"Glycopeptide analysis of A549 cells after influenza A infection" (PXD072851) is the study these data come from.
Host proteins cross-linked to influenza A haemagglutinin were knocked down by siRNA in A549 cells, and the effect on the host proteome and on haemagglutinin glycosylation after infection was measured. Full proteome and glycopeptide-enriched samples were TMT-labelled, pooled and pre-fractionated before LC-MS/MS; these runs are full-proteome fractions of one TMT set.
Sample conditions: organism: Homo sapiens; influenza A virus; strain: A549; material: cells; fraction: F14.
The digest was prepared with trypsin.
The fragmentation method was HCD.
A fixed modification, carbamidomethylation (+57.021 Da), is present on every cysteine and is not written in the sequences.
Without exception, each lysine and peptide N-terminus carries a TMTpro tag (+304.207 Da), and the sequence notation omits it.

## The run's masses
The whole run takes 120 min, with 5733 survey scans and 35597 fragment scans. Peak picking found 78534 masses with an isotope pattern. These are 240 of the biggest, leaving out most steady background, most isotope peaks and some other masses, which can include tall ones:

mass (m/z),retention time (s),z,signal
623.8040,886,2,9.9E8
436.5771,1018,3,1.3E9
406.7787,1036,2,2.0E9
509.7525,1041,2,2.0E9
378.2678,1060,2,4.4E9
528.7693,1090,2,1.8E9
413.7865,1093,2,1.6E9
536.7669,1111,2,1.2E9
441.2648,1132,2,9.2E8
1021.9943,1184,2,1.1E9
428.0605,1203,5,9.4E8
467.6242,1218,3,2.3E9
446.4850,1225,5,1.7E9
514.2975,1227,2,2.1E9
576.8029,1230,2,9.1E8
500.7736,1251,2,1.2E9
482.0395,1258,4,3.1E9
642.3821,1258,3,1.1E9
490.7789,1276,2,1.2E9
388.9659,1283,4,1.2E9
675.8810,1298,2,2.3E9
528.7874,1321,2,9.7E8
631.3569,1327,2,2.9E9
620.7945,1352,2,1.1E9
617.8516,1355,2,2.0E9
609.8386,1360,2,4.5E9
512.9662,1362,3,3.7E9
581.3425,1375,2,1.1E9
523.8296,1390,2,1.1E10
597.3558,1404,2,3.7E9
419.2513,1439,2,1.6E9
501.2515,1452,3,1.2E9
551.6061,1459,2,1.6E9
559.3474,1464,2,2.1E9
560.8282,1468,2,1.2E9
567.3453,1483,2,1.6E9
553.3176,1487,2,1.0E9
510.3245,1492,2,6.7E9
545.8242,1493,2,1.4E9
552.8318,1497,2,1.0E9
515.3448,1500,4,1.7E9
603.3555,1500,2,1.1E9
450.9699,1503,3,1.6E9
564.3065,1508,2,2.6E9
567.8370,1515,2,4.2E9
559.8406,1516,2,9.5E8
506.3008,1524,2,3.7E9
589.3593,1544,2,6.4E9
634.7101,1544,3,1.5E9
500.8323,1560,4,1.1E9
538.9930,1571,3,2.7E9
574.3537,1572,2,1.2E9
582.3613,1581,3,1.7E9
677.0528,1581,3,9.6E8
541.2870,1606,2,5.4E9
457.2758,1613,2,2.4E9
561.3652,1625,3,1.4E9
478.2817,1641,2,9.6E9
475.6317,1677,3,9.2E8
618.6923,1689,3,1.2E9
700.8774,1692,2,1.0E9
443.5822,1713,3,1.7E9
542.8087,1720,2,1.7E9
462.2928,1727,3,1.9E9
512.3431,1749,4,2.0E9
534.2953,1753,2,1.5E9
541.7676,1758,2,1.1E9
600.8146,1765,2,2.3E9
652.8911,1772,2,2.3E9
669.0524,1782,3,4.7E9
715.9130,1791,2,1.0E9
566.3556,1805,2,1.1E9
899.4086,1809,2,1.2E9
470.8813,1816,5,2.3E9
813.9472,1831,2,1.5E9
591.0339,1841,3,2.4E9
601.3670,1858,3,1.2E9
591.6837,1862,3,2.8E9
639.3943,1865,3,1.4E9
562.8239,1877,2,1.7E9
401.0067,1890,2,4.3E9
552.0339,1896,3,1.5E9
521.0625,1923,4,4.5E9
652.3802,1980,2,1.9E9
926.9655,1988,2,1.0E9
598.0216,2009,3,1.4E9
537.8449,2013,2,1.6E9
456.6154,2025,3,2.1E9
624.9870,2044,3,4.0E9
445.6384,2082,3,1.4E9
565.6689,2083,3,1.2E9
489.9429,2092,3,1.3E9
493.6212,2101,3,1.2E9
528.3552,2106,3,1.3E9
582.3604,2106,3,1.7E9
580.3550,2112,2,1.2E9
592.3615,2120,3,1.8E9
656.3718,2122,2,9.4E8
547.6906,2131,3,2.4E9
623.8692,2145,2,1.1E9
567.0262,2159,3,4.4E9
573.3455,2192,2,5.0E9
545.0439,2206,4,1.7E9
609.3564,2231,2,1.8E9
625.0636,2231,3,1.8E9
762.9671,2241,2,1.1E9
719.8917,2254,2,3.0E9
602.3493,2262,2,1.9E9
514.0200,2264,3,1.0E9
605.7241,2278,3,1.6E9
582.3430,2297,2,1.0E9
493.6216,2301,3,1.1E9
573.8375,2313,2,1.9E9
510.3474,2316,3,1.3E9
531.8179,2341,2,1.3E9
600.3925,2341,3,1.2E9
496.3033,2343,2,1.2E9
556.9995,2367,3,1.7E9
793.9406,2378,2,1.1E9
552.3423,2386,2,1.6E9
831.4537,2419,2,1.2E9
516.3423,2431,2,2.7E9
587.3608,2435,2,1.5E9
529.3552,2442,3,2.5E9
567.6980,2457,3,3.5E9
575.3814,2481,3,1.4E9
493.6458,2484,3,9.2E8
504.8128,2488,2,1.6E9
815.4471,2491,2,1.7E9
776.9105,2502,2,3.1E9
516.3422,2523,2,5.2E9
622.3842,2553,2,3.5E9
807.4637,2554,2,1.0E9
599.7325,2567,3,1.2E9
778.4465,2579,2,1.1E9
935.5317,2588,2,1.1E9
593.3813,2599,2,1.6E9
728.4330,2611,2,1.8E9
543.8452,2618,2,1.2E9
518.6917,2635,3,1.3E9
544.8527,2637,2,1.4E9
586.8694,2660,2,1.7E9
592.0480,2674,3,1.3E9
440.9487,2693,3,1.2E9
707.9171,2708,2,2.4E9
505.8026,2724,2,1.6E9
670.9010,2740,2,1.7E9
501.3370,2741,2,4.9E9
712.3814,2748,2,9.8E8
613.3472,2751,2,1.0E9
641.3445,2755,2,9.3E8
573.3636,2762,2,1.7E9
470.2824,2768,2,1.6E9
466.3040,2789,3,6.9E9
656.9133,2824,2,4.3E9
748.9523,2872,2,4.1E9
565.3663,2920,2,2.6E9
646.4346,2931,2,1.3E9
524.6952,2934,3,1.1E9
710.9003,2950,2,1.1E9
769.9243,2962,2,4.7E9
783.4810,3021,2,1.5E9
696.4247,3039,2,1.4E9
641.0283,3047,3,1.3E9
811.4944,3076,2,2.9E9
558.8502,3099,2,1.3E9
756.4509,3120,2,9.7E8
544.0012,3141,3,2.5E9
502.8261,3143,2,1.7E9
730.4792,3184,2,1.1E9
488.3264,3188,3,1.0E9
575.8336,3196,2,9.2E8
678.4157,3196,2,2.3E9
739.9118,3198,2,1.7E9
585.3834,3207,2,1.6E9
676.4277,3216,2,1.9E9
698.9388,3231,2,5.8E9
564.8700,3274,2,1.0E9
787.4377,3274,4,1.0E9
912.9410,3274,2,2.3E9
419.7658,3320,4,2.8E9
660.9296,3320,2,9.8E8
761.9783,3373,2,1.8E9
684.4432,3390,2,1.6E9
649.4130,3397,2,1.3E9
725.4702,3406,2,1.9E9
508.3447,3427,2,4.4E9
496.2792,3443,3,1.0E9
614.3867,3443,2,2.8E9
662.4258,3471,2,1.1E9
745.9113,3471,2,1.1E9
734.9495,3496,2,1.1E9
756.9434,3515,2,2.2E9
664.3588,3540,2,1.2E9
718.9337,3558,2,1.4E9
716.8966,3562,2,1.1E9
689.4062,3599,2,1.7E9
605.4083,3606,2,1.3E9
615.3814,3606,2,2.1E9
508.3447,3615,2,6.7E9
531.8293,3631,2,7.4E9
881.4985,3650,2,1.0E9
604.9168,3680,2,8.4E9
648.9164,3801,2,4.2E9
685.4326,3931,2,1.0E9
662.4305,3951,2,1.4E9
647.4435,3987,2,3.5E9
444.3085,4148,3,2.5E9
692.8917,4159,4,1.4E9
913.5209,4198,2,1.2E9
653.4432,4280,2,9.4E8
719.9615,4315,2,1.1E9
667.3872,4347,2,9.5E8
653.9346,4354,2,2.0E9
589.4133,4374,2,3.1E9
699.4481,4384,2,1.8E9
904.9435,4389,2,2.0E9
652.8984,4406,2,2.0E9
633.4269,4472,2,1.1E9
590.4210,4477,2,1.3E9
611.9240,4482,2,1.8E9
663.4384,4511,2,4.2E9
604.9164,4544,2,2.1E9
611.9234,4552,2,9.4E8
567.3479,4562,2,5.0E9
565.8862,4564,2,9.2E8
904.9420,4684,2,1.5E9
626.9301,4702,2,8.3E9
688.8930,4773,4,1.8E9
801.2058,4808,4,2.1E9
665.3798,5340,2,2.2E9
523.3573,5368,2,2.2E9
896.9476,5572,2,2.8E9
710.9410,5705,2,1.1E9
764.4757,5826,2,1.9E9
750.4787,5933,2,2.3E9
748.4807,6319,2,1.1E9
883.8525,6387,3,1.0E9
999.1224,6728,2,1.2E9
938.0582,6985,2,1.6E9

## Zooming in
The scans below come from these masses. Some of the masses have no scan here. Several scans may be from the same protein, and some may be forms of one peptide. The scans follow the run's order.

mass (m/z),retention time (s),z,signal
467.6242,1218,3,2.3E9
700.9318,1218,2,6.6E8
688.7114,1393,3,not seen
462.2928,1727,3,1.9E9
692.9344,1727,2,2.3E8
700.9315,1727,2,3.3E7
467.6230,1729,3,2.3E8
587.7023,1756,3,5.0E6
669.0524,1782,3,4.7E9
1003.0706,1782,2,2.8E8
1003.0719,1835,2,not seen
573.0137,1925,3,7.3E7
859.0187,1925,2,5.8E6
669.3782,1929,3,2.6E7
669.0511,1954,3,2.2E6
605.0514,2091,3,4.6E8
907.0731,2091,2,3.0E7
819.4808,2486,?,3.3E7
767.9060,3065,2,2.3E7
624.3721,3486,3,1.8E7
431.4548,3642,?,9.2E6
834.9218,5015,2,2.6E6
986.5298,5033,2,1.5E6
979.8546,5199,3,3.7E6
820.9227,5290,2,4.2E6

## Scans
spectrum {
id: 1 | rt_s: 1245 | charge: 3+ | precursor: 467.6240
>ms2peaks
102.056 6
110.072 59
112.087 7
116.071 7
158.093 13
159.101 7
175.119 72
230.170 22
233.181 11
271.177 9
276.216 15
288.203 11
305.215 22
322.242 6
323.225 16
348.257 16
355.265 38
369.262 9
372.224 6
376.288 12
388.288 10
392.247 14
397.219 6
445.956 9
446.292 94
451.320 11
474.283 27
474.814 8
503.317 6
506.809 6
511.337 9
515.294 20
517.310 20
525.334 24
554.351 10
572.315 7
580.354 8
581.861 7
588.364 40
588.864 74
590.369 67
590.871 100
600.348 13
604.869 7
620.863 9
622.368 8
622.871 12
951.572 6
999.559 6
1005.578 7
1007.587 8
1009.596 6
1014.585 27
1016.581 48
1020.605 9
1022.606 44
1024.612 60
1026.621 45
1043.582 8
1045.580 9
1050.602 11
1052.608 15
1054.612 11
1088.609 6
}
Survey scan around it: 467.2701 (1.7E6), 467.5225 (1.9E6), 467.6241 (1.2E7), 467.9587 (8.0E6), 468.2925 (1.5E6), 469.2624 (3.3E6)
Possible peptides:
1. KM[Oxidation]AGTIR, probability 90%
Source protein: Non-structural protein 1 (NS1, A0A516TQ85, Influenza A virus)
Assignments:
- 112.087: imm R-NH3
- 158.093: y1-NH3
- 175.119: y1
- 271.177: y2-NH3
- 288.203: y2
- 305.215: tag ion
- 369.262: b1 2+
- 372.224: y3-NH3
- 446.292: precursor-CH4SO 3+
- 506.809: b4 2+
- 517.310: y5
- 600.348: y6-CH4SO
- 604.869: b6-H2O 2+

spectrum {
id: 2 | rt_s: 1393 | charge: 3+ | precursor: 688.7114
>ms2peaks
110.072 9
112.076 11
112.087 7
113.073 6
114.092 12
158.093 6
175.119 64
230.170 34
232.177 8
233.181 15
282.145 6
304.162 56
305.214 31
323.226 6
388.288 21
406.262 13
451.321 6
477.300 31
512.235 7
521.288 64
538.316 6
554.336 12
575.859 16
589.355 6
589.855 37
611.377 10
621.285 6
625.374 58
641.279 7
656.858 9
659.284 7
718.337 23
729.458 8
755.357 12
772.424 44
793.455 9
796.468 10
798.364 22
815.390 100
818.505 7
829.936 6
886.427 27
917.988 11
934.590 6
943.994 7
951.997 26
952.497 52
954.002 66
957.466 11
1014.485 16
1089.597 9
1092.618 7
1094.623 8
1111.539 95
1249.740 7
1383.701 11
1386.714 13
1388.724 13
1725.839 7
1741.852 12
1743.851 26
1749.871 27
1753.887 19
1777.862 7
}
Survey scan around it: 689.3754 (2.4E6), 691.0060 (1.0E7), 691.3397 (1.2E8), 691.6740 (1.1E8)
Possible peptides:
1. TDKPGAAPPSTEER, probability 99%
Source protein: Mediator of RNA polymerase II transcription subunit 12 (MED12, Q93074)
Assignments:
- 112.087: imm R-NH3
- 158.093: y1-NH3
- 175.119: y1
- 282.145: PPS internal
- 304.162: y2
- 305.214: tag ion
- 406.262: b1
- 477.300: b3 2+
- 512.235: PPSTE internal
- 521.288: b2
- 554.336: b5 2+
- 589.855: b6 2+
- 621.285: y5
- 625.374: b7 2+
- 641.279: PPSTEE internal
- 718.337: y6
- 772.424: y12 2+
- 798.364: y7-NH3
- 815.390: y7
- 829.936: y13 2+
- 886.427: y8
- 957.466: y9
- 1014.485: y10
- 1111.539: y11
- 1249.740: b7

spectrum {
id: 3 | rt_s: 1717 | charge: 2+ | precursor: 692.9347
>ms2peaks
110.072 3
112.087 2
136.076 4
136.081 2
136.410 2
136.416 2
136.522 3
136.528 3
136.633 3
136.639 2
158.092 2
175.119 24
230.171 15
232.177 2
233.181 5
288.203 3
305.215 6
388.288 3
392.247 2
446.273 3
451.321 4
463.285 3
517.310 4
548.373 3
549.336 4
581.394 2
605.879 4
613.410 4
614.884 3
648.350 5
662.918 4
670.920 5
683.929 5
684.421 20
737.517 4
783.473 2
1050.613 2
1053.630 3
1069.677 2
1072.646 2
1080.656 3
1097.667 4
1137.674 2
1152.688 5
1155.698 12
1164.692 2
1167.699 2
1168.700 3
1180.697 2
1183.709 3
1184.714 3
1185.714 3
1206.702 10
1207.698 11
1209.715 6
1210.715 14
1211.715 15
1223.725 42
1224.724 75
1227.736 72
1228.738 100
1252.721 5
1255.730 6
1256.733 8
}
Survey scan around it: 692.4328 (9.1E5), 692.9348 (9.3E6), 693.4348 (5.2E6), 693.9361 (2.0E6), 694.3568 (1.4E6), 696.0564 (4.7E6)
Compared with scan 1, this peptide measures about 16.00 Da lighter. Shared peaks include that scan's y1, y2 and y5.
Possible peptides:
1. KMAGTIR, probability 90%
Source protein: Non-structural protein 1 (NS1, A0A516TQ85, Influenza A virus)
Assignments:
- 112.087: imm R-NH3
- 158.092: y1-NH3
- 175.119: y1
- 288.203: y2
- 305.215: tag ion
- 446.273: y4
- 517.310: y5
- 549.336: b5 2+
- 605.879: b6 2+
- 648.350: y6
- 683.929: precursor-H2O 2+
- 684.421: precursor-NH3 2+
- 737.517: b1
- 1069.677: a5
- 1097.667: b5

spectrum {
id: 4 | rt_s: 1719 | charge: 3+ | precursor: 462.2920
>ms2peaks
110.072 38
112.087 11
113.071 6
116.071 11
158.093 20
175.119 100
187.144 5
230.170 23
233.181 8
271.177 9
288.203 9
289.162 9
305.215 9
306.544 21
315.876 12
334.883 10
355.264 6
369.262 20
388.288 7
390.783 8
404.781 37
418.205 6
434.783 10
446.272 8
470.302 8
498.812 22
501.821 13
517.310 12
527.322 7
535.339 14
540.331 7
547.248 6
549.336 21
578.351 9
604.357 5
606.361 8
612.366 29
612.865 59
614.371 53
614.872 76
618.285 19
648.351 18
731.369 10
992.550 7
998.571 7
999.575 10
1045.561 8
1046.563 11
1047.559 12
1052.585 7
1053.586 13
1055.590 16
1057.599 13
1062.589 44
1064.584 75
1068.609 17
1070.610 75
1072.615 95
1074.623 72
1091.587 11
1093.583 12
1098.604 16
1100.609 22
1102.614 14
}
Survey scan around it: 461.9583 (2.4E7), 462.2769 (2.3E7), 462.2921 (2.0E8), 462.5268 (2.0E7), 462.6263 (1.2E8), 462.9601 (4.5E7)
Same neutral mass as scan 3, in a different charge state and at about the same time. Recurring here: scan 3's b5 2+, y1, y2, y4, y5 and y6.
Possible peptides:
1. KMAGTIR, probability 99%
Source protein: Non-structural protein 1 (NS1, A0A516TQ85, Influenza A virus)
Assignments:
- 112.087: imm R-NH3
- 158.093: y1-NH3
- 175.119: y1
- 271.177: y2-NH3
- 288.203: y2
- 305.215: tag ion
- 369.262: b1 2+
- 434.783: b2 2+
- 446.272: y4
- 470.302: b3 2+
- 498.812: b4 2+
- 517.310: y5
- 540.331: b5-H2O 2+
- 549.336: b5 2+
- 648.351: y6
Probably mixed in: KAHGLLAEENR (4+), giving y2 289.162, y3 418.205, y4 547.248, y5 618.285, y6 731.369

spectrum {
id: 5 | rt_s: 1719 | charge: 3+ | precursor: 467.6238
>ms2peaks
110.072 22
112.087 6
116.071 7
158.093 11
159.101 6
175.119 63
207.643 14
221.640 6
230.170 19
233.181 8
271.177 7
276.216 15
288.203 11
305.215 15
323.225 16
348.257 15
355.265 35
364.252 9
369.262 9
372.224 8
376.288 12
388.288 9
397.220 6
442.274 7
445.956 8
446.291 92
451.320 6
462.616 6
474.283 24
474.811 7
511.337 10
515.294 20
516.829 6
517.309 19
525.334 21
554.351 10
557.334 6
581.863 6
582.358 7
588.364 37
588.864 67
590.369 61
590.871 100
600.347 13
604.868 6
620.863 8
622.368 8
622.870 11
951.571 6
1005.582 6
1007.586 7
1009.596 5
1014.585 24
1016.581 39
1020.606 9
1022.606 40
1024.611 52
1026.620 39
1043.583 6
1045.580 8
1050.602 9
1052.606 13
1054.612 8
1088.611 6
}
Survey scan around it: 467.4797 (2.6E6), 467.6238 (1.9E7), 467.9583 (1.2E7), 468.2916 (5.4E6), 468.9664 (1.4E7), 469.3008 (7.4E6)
The same precursor as scan 1, but 8 min later. The peaks in common include that scan's b1 2+, y1, y2 and y5.
Possible peptides:
1. KM[Oxidation]AGTIR, probability 90%
Source protein: Non-structural protein 1 (NS1, A0A516TQ85, Influenza A virus)
Assignments:
- 112.087: imm R-NH3
- 158.093: y1-NH3
- 175.119: y1
- 271.177: y2-NH3
- 288.203: y2
- 305.215: tag ion
- 369.262: b1 2+
- 372.224: y3-NH3
- 446.291: precursor-CH4SO 3+
- 517.309: y5
- 557.334: b5 2+
- 600.347: y6-CH4SO
- 604.868: b6-H2O 2+

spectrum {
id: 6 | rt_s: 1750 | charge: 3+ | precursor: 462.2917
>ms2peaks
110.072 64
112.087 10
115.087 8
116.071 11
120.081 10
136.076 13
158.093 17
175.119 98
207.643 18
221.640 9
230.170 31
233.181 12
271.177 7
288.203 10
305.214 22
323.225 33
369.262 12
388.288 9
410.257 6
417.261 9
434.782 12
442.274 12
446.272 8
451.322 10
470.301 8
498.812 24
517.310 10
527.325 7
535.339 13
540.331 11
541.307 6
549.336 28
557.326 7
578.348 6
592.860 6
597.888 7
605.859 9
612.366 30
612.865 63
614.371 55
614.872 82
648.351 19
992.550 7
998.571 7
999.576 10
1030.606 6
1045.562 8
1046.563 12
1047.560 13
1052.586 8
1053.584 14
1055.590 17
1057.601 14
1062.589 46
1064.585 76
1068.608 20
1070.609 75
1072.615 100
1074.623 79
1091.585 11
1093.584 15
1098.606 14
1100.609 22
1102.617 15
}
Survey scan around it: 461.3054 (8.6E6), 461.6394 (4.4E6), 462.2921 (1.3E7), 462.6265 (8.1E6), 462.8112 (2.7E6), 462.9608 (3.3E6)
The same precursor as scan 4. The peaks in common include that scan's b3 2+, b4 2+, b5 2+, y1, y2, y4, y5 and y6.
Possible peptides:
1. KMAGTIR, probability 99%
Source protein: Non-structural protein 1 (NS1, A0A516TQ85, Influenza A virus)
Assignments:
- 112.087: imm R-NH3
- 158.093: y1-NH3
- 175.119: y1
- 271.177: y2-NH3
- 288.203: y2
- 305.214: tag ion
- 369.262: b1 2+
- 434.782: b2 2+
- 446.272: y4
- 470.301: b3 2+
- 498.812: b4 2+
- 517.310: y5
- 540.331: b5-H2O 2+
- 549.336: b5 2+
- 648.351: y6

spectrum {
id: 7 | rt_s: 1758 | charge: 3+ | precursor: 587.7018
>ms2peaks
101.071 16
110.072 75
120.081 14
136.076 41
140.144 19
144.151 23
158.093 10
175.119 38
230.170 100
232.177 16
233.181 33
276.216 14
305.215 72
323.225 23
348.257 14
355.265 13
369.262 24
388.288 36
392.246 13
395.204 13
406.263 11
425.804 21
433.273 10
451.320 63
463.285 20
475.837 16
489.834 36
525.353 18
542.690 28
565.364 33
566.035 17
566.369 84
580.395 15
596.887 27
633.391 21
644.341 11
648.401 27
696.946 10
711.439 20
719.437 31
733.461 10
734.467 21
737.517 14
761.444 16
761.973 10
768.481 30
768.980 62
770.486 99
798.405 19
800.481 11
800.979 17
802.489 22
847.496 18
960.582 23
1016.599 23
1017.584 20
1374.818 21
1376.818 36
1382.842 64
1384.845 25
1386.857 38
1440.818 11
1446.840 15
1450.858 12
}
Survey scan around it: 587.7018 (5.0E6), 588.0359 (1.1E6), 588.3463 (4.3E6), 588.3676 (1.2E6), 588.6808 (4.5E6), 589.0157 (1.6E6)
Possible peptides:
1. KLQAM[Oxidation]NK, probability 90%
Source protein: Kinesin-like protein KIF21A (KIF21A, Q7Z4S6)
Assignments:
- 101.071: imm Q
- 305.215: tag ion
- 369.262: b1 2+
- 425.804: b2 2+
- 451.320: y1
- 489.834: b3 2+
- 525.353: b4 2+
- 565.364: y2
- 566.369: precursor-CH4SO 3+
- 648.401: y3-CH4SO
- 719.437: y4-CH4SO
- 737.517: b1
- 847.496: y5-CH4SO
- 960.582: y6-CH4SO

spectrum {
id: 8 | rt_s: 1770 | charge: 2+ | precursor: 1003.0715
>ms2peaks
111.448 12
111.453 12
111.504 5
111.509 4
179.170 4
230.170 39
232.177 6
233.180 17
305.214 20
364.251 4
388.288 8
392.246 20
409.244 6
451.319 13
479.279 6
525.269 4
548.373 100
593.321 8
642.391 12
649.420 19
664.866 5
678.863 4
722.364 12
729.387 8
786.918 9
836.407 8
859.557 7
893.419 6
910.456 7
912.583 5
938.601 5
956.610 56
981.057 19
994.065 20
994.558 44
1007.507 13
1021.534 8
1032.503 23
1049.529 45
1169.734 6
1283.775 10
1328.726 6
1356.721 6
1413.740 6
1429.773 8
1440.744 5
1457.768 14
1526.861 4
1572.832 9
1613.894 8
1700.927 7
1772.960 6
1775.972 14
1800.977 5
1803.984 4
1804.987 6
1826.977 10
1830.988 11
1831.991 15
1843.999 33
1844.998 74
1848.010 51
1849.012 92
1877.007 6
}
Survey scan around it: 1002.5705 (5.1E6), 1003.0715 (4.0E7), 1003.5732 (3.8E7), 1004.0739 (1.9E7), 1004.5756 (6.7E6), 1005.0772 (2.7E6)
Possible peptides:
1. SSNENGRPPLTPK, probability 99%
Source protein: Non-structural protein 1 (NS1, A0A516TQ85, Influenza A virus)
Assignments:
- 305.214: tag ion
- 364.251: a1
- 392.246: b1
- 409.244: PPLT internal
- 451.319: y1
- 479.279: b2
- 525.269: b7 2+
- 548.373: y2
- 593.321: b3
- 642.391: y9 2+
- 649.420: y3
- 678.863: b10 2+
- 722.364: b4
- 729.387: b11 2+
- 836.407: b5
- 859.557: y5
- 938.601: y6-H2O
- 956.610: y6
- 994.065: precursor-H2O 2+
- 994.558: precursor-NH3 2+
- 1021.534: a7
- 1032.503: b7-NH3
- 1049.529: b7
- 1169.734: y8
- 1283.775: y9
- 1328.726: a10
- 1356.721: b10
- 1429.773: a11
- 1440.744: b11-NH3
- 1457.768: b11
- 1526.861: y11
- 1613.894: y12

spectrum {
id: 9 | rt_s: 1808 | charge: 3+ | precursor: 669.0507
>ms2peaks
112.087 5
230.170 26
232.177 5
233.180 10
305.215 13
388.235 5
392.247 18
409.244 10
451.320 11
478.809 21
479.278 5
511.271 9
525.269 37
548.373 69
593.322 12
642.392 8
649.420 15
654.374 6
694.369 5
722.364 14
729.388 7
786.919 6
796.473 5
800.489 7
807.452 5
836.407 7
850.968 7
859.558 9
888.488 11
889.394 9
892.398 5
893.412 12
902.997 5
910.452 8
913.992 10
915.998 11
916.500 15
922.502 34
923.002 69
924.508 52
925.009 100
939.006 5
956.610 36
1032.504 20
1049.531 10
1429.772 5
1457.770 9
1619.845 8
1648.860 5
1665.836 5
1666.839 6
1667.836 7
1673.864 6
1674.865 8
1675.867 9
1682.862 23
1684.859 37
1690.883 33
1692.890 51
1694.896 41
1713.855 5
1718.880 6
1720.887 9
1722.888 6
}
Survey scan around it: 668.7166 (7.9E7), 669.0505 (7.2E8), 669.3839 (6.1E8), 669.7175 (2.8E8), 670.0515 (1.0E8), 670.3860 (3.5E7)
The same neutral mass as scan 8, at another charge. Shared peaks include scan 8's b11, b11 2+, y1, y2, y3, y5, y6 and y9 2+.
Possible peptides:
1. SSNENGRPPLTPK, probability 99%
Source protein: Non-structural protein 1 (NS1, A0A516TQ85, Influenza A virus)
Assignments:
- 112.087: imm R-NH3
- 305.215: tag ion
- 392.247: b1
- 409.244: PPLT internal
- 451.320: y1
- 478.809: y6 2+
- 479.278: b2
- 525.269: b7 2+
- 548.373: y2
- 593.322: b3
- 642.392: y9 2+
- 649.420: y3
- 694.369: a4
- 722.364: b4
- 729.388: b11 2+
- 807.452: y12 2+
- 836.407: b5
- 859.558: y5
- 956.610: y6
- 1032.504: b7-NH3
- 1049.531: b7
- 1429.772: a11
- 1457.770: b11

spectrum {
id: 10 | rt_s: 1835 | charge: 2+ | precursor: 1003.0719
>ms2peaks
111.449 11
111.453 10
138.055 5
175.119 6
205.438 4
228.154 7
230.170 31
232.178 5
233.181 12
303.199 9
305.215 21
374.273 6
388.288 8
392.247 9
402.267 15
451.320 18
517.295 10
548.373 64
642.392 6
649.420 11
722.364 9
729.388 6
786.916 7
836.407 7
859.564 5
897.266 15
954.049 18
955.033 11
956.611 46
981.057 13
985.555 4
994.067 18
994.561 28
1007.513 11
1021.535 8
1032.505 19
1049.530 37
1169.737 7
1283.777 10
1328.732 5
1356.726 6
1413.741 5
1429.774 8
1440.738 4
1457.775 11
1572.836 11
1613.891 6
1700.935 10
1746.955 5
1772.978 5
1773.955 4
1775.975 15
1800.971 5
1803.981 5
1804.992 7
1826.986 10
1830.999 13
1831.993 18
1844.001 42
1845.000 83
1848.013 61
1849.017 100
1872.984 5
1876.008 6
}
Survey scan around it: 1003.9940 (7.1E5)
The same precursor as scan 8. Shared peaks include scan 8's y2, y3, y5, y6, y8, y9, y9 2+ and y12.
Possible peptides:
1. SSNENGRPPLTPK, probability 99%
Source protein: Non-structural protein 1 (NS1, A0A516TQ85, Influenza A virus)
Assignments:
- 305.215: tag ion
- 392.247: b1
- 451.320: y1
- 548.373: y2
- 642.392: y9 2+
- 649.420: y3
- 722.364: b4
- 729.388: b11 2+
- 836.407: b5
- 859.564: y5
- 956.611: y6
- 994.067: precursor-H2O 2+
- 994.561: precursor-NH3 2+
- 1021.535: a7
- 1032.505: b7-NH3
- 1049.530: b7
- 1169.737: y8
- 1283.777: y9
- 1328.732: a10
- 1356.726: b10
- 1429.774: a11
- 1440.738: b11-NH3
- 1457.775: b11
- 1613.891: y12

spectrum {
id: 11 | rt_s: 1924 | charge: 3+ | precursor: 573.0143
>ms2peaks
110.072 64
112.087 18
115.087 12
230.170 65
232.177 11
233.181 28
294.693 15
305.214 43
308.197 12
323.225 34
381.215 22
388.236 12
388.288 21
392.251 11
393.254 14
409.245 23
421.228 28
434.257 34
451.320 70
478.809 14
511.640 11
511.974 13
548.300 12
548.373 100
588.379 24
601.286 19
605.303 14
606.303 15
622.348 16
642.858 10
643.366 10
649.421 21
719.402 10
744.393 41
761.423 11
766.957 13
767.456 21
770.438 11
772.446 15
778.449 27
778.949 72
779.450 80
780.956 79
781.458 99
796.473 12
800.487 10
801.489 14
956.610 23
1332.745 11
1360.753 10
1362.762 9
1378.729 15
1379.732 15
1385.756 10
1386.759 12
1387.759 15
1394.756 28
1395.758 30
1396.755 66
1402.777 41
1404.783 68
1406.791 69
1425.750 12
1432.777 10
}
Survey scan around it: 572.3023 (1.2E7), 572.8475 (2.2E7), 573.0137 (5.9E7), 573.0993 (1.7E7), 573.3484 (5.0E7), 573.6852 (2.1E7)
Compared with scan 8, this peptide measures about 288.11 Da lighter. The peaks in common include scan 8's y1, y2, y3 and y6. Shifted by that mass, divided by the ion's charge: that scan's b4 to 434.257 (b1 here), b5 to 548.300 (b2 here), b7 to 761.423 (b4 here), b7 2+ to 381.215 (b4 2+ here).
Possible peptides:
1. ENGRPPLTPK, probability 99%
Source protein: Non-structural protein 1 (NS1, A0A516TQ85, Influenza A virus)
Assignments:
- 112.087: imm R-NH3
- 305.214: tag ion
- 308.197: PPL internal
- 381.215: b4 2+
- 409.245: PPLT internal
- 421.228: b5-NH3 2+
- 434.257: b1
- 451.320: y1
- 478.809: y6 2+
- 548.300: b2
- 548.373: y2
- 649.421: y3
- 744.393: b4-NH3
- 761.423: b4
- 956.610: y6

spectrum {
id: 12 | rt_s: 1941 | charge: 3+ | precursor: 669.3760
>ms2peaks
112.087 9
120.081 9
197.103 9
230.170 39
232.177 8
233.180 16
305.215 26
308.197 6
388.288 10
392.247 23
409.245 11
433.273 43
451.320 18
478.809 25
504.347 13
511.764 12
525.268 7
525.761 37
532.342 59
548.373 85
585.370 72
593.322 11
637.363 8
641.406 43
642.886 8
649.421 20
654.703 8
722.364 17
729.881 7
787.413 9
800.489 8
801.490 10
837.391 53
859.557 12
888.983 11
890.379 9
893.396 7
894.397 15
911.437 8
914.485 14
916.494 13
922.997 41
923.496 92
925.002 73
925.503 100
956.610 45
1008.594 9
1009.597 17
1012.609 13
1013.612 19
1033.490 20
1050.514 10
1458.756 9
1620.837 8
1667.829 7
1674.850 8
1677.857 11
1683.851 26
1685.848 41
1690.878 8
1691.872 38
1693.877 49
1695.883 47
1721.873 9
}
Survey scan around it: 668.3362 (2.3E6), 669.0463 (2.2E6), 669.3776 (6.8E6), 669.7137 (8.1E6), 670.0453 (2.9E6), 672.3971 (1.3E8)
Relative to scan 11, the neutral mass is about 289.09 Da heavier. The peaks in common include scan 11's y1, y2, y3, y6 and y6 2+. Shifted by that mass, divided by the ion's charge: scan 11's b2 to 837.391 (b5 here), b4 to 1050.514 (b7 here), b4 2+ to 525.761 (b7 2+ here).
Possible peptides:
1. SSDENGRPPLTPK, probability 99%
Source protein: Non-structural protein 1 (NS1, A0A516TQ85, Influenza A virus) (or a close relative)
Assignments:
- 112.087: imm R-NH3
- 305.215: tag ion
- 308.197: PPL internal
- 392.247: b1
- 409.245: PPLT internal
- 451.320: y1
- 478.809: y6 2+
- 525.761: b7 2+
- 548.373: y2
- 585.370: y8 2+
- 649.421: y3
- 729.881: b11 2+
- 837.391: b5
- 859.557: y5
- 956.610: y6
- 1033.490: b7-NH3
- 1050.514: b7
- 1458.756: b11

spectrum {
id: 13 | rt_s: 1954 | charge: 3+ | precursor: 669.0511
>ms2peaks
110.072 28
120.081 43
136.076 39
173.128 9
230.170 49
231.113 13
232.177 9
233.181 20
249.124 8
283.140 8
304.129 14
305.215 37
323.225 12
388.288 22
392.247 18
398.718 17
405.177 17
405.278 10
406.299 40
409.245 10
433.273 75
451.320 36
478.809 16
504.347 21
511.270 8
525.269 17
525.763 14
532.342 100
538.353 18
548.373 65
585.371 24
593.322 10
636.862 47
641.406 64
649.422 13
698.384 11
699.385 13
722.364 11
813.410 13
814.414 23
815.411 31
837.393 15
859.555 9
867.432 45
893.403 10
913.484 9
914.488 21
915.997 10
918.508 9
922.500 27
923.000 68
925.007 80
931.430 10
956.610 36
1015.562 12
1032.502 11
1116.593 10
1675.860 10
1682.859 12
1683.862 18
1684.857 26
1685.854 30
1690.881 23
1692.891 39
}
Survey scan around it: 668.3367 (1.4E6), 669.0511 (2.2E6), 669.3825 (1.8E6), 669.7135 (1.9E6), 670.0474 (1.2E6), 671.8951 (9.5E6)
The same precursor as scan 9, but 2 min later. Recurring here: that scan's b4, b7 2+, y1, y2, y3, y5, y6 and y6 2+.
Possible peptides:
1. SSNENGRPPLTPK, probability 70%
2. SSNENRGPPLTPK, probability 25%
More than one sequence is compatible with the scan.
Source protein: Non-structural protein 1 (NS1, A0A516TQ85, Influenza A virus), if the peptide is right
Assignments, taking the likeliest candidate:
- 305.215: tag ion
- 392.247: b1
- 451.320: y1
- 478.809: y6 2+
- 525.269: b7 2+
- 548.373: y2
- 585.371: y8 2+
- 593.322: b3
- 649.422: y3
- 722.364: b4
- 859.555: y5
- 956.610: y6
- 1032.502: b7-NH3

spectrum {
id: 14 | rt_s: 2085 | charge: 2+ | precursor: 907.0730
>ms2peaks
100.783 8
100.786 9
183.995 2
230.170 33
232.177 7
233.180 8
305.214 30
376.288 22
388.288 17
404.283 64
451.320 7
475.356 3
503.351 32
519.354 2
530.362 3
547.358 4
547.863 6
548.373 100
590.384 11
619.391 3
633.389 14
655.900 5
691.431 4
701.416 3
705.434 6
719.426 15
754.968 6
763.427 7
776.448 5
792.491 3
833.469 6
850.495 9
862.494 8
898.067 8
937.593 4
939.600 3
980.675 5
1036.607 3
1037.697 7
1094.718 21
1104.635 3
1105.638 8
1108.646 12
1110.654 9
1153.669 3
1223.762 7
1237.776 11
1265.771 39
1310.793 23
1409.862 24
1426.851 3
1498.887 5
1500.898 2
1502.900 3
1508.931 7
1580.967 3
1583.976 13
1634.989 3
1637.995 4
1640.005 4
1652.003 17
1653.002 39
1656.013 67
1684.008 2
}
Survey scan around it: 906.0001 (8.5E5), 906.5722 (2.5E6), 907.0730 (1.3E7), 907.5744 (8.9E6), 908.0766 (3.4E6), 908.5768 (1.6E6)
Possible peptides:
1. VVSEGGKPK, probability 99%
Source protein: Heat shock-related 70 kDa protein 2 (HSPA2, P54652) (or a close relative)
Assignments:
- 305.214: tag ion
- 376.288: a1
- 404.283: b1
- 451.320: y1
- 475.356: a2
- 503.351: b2
- 519.354: y4 2+
- 530.362: y2-H2O
- 547.863: y5 2+
- 548.373: y2
- 590.384: b3
- 633.389: b7 2+
- 655.900: y7 2+
- 691.431: a4
- 701.416: b4-H2O
- 705.434: y8 2+
- 719.426: b4
- 776.448: b5
- 833.469: b6
- 898.067: precursor-H2O 2+
- 980.675: y3
- 1037.697: y4
- 1094.718: y5
- 1223.762: y6
- 1237.776: a7
- 1265.771: b7
- 1310.793: y7
- 1409.862: y8

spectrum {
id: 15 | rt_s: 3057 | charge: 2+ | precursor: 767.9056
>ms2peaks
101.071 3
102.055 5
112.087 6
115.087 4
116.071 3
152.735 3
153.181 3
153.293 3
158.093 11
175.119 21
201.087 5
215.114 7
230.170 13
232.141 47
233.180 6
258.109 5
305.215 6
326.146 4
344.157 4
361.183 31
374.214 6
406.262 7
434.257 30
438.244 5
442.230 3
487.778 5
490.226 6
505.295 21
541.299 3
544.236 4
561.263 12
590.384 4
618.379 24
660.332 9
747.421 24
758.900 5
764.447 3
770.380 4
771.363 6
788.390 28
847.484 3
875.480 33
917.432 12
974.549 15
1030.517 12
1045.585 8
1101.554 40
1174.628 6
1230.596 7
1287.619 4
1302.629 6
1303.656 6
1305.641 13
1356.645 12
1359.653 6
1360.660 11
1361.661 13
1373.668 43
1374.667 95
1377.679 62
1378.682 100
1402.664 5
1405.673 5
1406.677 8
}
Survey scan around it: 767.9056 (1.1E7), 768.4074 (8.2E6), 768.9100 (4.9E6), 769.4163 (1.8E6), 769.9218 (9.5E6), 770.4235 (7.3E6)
Possible peptides:
1. EALEQVAEEGR, probability 99%
Source protein: Inositol 1,4,5-trisphosphate receptor-interacting protein (ITPRIP, Q8IWB1)
Assignments:
- 101.071: imm Q
- 102.055: imm E
- 112.087: imm R-NH3
- 158.093: y1-NH3
- 175.119: y1
- 201.087: AE internal
- 215.114: y2-NH3
- 232.141: y2
- 258.109: EQ internal
- 305.215: tag ion
- 344.157: y3-NH3
- 361.183: y3
- 406.262: a1
- 434.257: b1
- 442.230: ALEQ internal
- 490.226: y4
- 505.295: b2
- 544.236: y5-NH3
- 561.263: y5
- 590.384: a3
- 618.379: b3
- 660.332: y6
- 747.421: b4
- 758.900: precursor-H2O 2+
- 770.380: y7-H2O
- 771.363: y7-NH3
- 788.390: y7
- 847.484: a5
- 875.480: b5
- 917.432: y8
- 974.549: b6
- 1030.517: y9
- 1045.585: b7
- 1101.554: y10
- 1174.628: b8

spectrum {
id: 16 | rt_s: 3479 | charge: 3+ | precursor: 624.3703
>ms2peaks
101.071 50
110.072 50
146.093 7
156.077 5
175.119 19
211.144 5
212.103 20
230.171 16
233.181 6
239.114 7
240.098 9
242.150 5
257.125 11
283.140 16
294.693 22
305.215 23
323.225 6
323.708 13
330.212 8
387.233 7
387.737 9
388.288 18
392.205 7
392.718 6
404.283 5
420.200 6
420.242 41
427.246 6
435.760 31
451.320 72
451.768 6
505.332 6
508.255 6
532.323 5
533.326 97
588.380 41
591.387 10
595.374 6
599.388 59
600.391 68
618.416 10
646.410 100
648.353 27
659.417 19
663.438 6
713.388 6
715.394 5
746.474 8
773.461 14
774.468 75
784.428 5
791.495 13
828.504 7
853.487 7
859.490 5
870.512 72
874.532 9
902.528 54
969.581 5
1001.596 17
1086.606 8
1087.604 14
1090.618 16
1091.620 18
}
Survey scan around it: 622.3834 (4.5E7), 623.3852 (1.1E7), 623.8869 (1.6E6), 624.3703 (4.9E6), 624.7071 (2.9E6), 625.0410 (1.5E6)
Possible peptides:
1. DLLQQVPNAHK, probability 99%
Source protein: Kinesin-like protein KIF21A (KIF21A, Q7Z4S6)
Assignments:
- 101.071: imm Q
- 110.072: imm H
- 212.103: PN internal
- 242.150: LQ internal
- 257.125: QQ internal
- 283.140: PNA internal
- 294.693: y2 2+
- 305.215: tag ion
- 330.212: y3 2+
- 387.233: y4 2+
- 420.200: PNAH internal
- 420.242: b1
- 427.246: y5-NH3 2+
- 435.760: y5 2+
- 451.320: y1
- 505.332: a2
- 533.326: b2
- 588.380: y2
- 618.416: a3
- 646.410: b3
- 659.417: y3
- 746.474: a4
- 773.461: y4
- 774.468: b4
- 853.487: y5-NH3
- 870.512: y5
- 874.532: a5
- 902.528: b5
- 969.581: y6
- 1001.596: b6

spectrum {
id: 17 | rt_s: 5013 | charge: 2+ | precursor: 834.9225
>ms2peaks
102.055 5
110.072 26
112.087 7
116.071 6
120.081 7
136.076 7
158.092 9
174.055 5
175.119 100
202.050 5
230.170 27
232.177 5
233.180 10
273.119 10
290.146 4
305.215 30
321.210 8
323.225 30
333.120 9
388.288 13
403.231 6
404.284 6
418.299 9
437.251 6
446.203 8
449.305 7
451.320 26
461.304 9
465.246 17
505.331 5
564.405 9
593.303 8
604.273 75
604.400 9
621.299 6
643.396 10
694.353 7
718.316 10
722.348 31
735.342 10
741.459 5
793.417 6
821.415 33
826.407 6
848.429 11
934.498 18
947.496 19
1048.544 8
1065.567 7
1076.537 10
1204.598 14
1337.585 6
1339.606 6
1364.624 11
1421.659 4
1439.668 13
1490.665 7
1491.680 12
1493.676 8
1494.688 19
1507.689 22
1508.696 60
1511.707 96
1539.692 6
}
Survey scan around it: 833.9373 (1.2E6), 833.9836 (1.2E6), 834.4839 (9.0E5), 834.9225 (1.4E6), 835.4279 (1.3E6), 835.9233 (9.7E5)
Possible peptides:
1. CQEVINW[Dioxidation]LDR, probability 90%
Source protein: Heat shock-related 70 kDa protein 2 (HSPA2, P54652)
Assignments:
- 102.055: imm E
- 112.087: imm R-NH3
- 158.092: y1-NH3
- 175.119: y1
- 273.119: y2-NH3
- 290.146: y2
- 305.215: tag ion
- 333.120: NW[Dioxidation] internal
- 403.231: y3
- 437.251: a1
- 446.203: INW[Dioxidation] internal
- 465.246: b1
- 593.303: b2
- 604.273: y4-NH3
- 621.299: y4
- 694.353: a3
- 718.316: y5-NH3
- 722.348: b3
- 735.342: y5
- 793.417: a4
- 821.415: b4
- 826.407: precursor-NH3 2+
- 848.429: y6
- 934.498: b5
- 947.496: y7
- 1048.544: b6
- 1076.537: y8
- 1204.598: y9

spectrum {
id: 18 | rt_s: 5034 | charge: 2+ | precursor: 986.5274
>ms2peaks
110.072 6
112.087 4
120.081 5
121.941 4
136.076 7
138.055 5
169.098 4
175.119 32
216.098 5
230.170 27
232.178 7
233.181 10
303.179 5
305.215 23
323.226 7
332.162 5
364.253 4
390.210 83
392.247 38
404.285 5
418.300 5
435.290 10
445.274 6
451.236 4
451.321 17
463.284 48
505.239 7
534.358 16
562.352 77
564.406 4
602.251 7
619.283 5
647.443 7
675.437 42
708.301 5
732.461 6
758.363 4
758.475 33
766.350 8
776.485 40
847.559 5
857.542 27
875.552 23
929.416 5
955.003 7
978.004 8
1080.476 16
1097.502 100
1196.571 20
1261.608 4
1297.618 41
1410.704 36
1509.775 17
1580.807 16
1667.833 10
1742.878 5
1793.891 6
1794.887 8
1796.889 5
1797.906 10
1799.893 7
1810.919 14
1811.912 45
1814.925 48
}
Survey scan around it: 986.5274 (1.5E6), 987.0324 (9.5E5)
Possible peptides:
1. SAVITVPAYFNDSQR, probability 99%
Source protein: Heat shock-related 70 kDa protein 2 (HSPA2, P54652)
Assignments:
- 112.087: imm R-NH3
- 120.081: imm F
- 136.076: imm Y
- 169.098: PA internal
- 175.119: y1
- 216.098: SQ internal
- 303.179: y2
- 305.215: tag ion
- 332.162: PAY internal
- 364.253: a1
- 390.210: y3
- 392.247: b1
- 435.290: a2
- 445.274: b2-H2O
- 463.284: b2
- 505.239: y4
- 534.358: a3
- 562.352: b3
- 602.251: y5-NH3
- 619.283: y5
- 647.443: a4
- 675.437: b4
- 708.301: PAYFND internal
- 758.475: b5-H2O
- 766.350: y6
- 776.485: b5
- 847.559: a6
- 857.542: b6-H2O
- 875.552: b6
- 929.416: y7
- 1080.476: y9-NH3
- 1097.502: y9
- 1196.571: y10
- 1297.618: y11
- 1410.704: y12
- 1509.775: y13
- 1580.807: y14

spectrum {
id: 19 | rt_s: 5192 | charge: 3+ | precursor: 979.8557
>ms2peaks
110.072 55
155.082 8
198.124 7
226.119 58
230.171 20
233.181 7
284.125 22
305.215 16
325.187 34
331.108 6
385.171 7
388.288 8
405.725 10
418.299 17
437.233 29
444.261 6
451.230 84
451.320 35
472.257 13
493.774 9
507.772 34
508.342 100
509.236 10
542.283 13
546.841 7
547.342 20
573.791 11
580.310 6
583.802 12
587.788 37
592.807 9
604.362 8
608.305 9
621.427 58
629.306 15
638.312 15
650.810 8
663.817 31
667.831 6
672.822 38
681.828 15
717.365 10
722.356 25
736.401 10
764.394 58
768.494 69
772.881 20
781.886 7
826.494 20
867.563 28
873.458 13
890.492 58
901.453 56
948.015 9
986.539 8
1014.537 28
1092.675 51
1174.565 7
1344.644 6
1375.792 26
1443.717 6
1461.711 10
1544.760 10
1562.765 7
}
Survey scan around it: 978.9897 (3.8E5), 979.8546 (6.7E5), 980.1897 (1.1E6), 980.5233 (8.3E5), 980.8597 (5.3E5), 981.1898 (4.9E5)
Possible peptides:
1. IEGCHICTSVTPGEPQVFLGK, probability 99%
Source protein: Kinesin-like protein KIF21A (KIF21A, Q7Z4S6)
Assignments:
- 110.072: imm H
- 155.082: PG internal
- 198.124: PQ-CO internal
- 226.119: PQ internal
- 284.125: PGE internal
- 305.215: tag ion
- 325.187: PQV internal
- 385.171: TPGE internal
- 418.299: b1
- 451.230: b5 2+
- 451.320: y1
- 472.257: PQVF internal
- 507.772: b6 2+
- 508.342: y2
- 509.236: PGEPQ internal
- 546.841: y7 2+
- 547.342: b2
- 587.788: b7 2+
- 604.362: b3
- 608.305: PGEPQV internal
- 621.427: y3
- 629.306: b8-H2O 2+
- 638.312: b8 2+
- 672.822: b9-H2O 2+
- 681.828: b9 2+
- 722.356: b10-H2O 2+
- 736.401: a4
- 764.394: b4
- 768.494: y4
- 772.881: b11-H2O 2+
- 781.886: b11 2+
- 867.563: y5
- 873.458: a5
- 901.453: b5
- 986.539: a6
- 1014.537: b6
- 1092.675: y7
- 1174.565: b7
- 1344.644: b9-H2O
- 1375.792: y10
- 1443.717: b10-H2O
- 1461.711: b10
- 1544.760: b11-H2O
- 1562.765: b11

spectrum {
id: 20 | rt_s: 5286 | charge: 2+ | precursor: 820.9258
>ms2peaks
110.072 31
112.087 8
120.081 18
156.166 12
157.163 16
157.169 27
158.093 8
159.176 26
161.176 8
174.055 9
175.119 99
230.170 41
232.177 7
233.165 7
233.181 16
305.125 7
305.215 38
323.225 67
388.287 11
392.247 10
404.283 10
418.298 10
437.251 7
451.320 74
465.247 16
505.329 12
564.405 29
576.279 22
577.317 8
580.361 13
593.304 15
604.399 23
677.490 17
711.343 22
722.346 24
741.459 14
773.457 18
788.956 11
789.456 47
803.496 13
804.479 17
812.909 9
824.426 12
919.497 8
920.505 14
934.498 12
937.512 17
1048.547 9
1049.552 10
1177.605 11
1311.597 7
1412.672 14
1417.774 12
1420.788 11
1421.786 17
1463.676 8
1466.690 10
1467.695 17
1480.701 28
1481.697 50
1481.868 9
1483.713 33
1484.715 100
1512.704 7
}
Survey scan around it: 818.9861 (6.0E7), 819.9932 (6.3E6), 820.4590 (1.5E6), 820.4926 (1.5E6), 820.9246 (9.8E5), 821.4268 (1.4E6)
Relative to scan 17, the neutral mass is about 27.99 Da lighter. Recurring here: that scan's b1, b2, b3, b5, b6 and y1. Shifted by that mass: that scan's y7 to 919.497.
Possible peptides:
1. CQEVINW[Trp->Kynurenin]LDR, probability 85%
Source protein: Heat shock-related 70 kDa protein 2 (HSPA2, P54652)
Assignments:
- 112.087: imm R-NH3
- 158.093: y1-NH3
- 175.119: y1
- 305.215: tag ion
- 437.251: a1
- 465.247: b1
- 576.279: b2-NH3
- 593.304: b2
- 722.346: b3
- 919.497: y7
- 934.498: b5
- 1048.547: b6
- 1049.552: b6 isotope

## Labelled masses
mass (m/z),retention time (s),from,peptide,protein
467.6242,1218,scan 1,KM[Oxidation]AGTIR,NS1
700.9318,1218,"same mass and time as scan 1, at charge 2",KM[Oxidation]AGTIR,NS1
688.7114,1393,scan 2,TDKPGAAPPSTEER,MED12
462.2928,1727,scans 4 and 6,KMAGTIR,NS1
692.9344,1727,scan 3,KMAGTIR,NS1
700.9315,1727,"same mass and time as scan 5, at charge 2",KM[Oxidation]AGTIR,NS1
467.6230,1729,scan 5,KM[Oxidation]AGTIR,NS1
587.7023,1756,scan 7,KLQAM[Oxidation]NK,KIF21A
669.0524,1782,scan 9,SSNENGRPPLTPK,NS1
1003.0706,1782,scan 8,SSNENGRPPLTPK,NS1
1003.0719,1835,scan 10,SSNENGRPPLTPK,NS1
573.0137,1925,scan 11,ENGRPPLTPK,NS1
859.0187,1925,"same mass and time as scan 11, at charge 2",ENGRPPLTPK,NS1
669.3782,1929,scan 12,SSDENGRPPLTPK,NS1 (or a close relative)
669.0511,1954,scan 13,SSNENGRPPLTPK (uncertain),"NS1, if the peptide is right"
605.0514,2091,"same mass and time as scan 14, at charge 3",VVSEGGKPK,HSPA2 (or a close relative)
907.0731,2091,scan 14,VVSEGGKPK,HSPA2 (or a close relative)
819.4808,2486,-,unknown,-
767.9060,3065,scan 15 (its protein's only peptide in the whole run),EALEQVAEEGR,ITPRIP (rests on one peptide)
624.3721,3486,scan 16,DLLQQVPNAHK,KIF21A
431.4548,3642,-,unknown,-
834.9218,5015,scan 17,CQEVINW[Dioxidation]LDR,HSPA2
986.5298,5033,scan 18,SAVITVPAYFNDSQR,HSPA2
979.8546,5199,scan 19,IEGCHICTSVTPGEPQVFLGK,KIF21A
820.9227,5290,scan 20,CQEVINW[Trp->Kynurenin]LDR,HSPA2

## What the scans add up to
- Scans 1, 3, 4, 5, 6, 8, 9, 10, 11 and 12: 4 peptides of Non-structural protein 1 (NS1, A0A516TQ85, Influenza A virus). These scans cover residues 205-217 and 221-227 of its 230 residues. 1 of the peptides could also come from a close relative. Scan 13 may belong here too.
- Scans 7, 16 and 19: 3 peptides of Kinesin-like protein KIF21A (KIF21A, Q7Z4S6). These scans cover residues 25-45, 724-730 and 1574-1584 of its 1674 residues.
- Scans 14, 17, 18 and 20: 3 peptides of Heat shock-related 70 kDa protein 2 (HSPA2, P54652). These scans cover residues 95-103, 142-156 and 577-586 of its 639 residues. 1 of the peptides could also come from a close relative.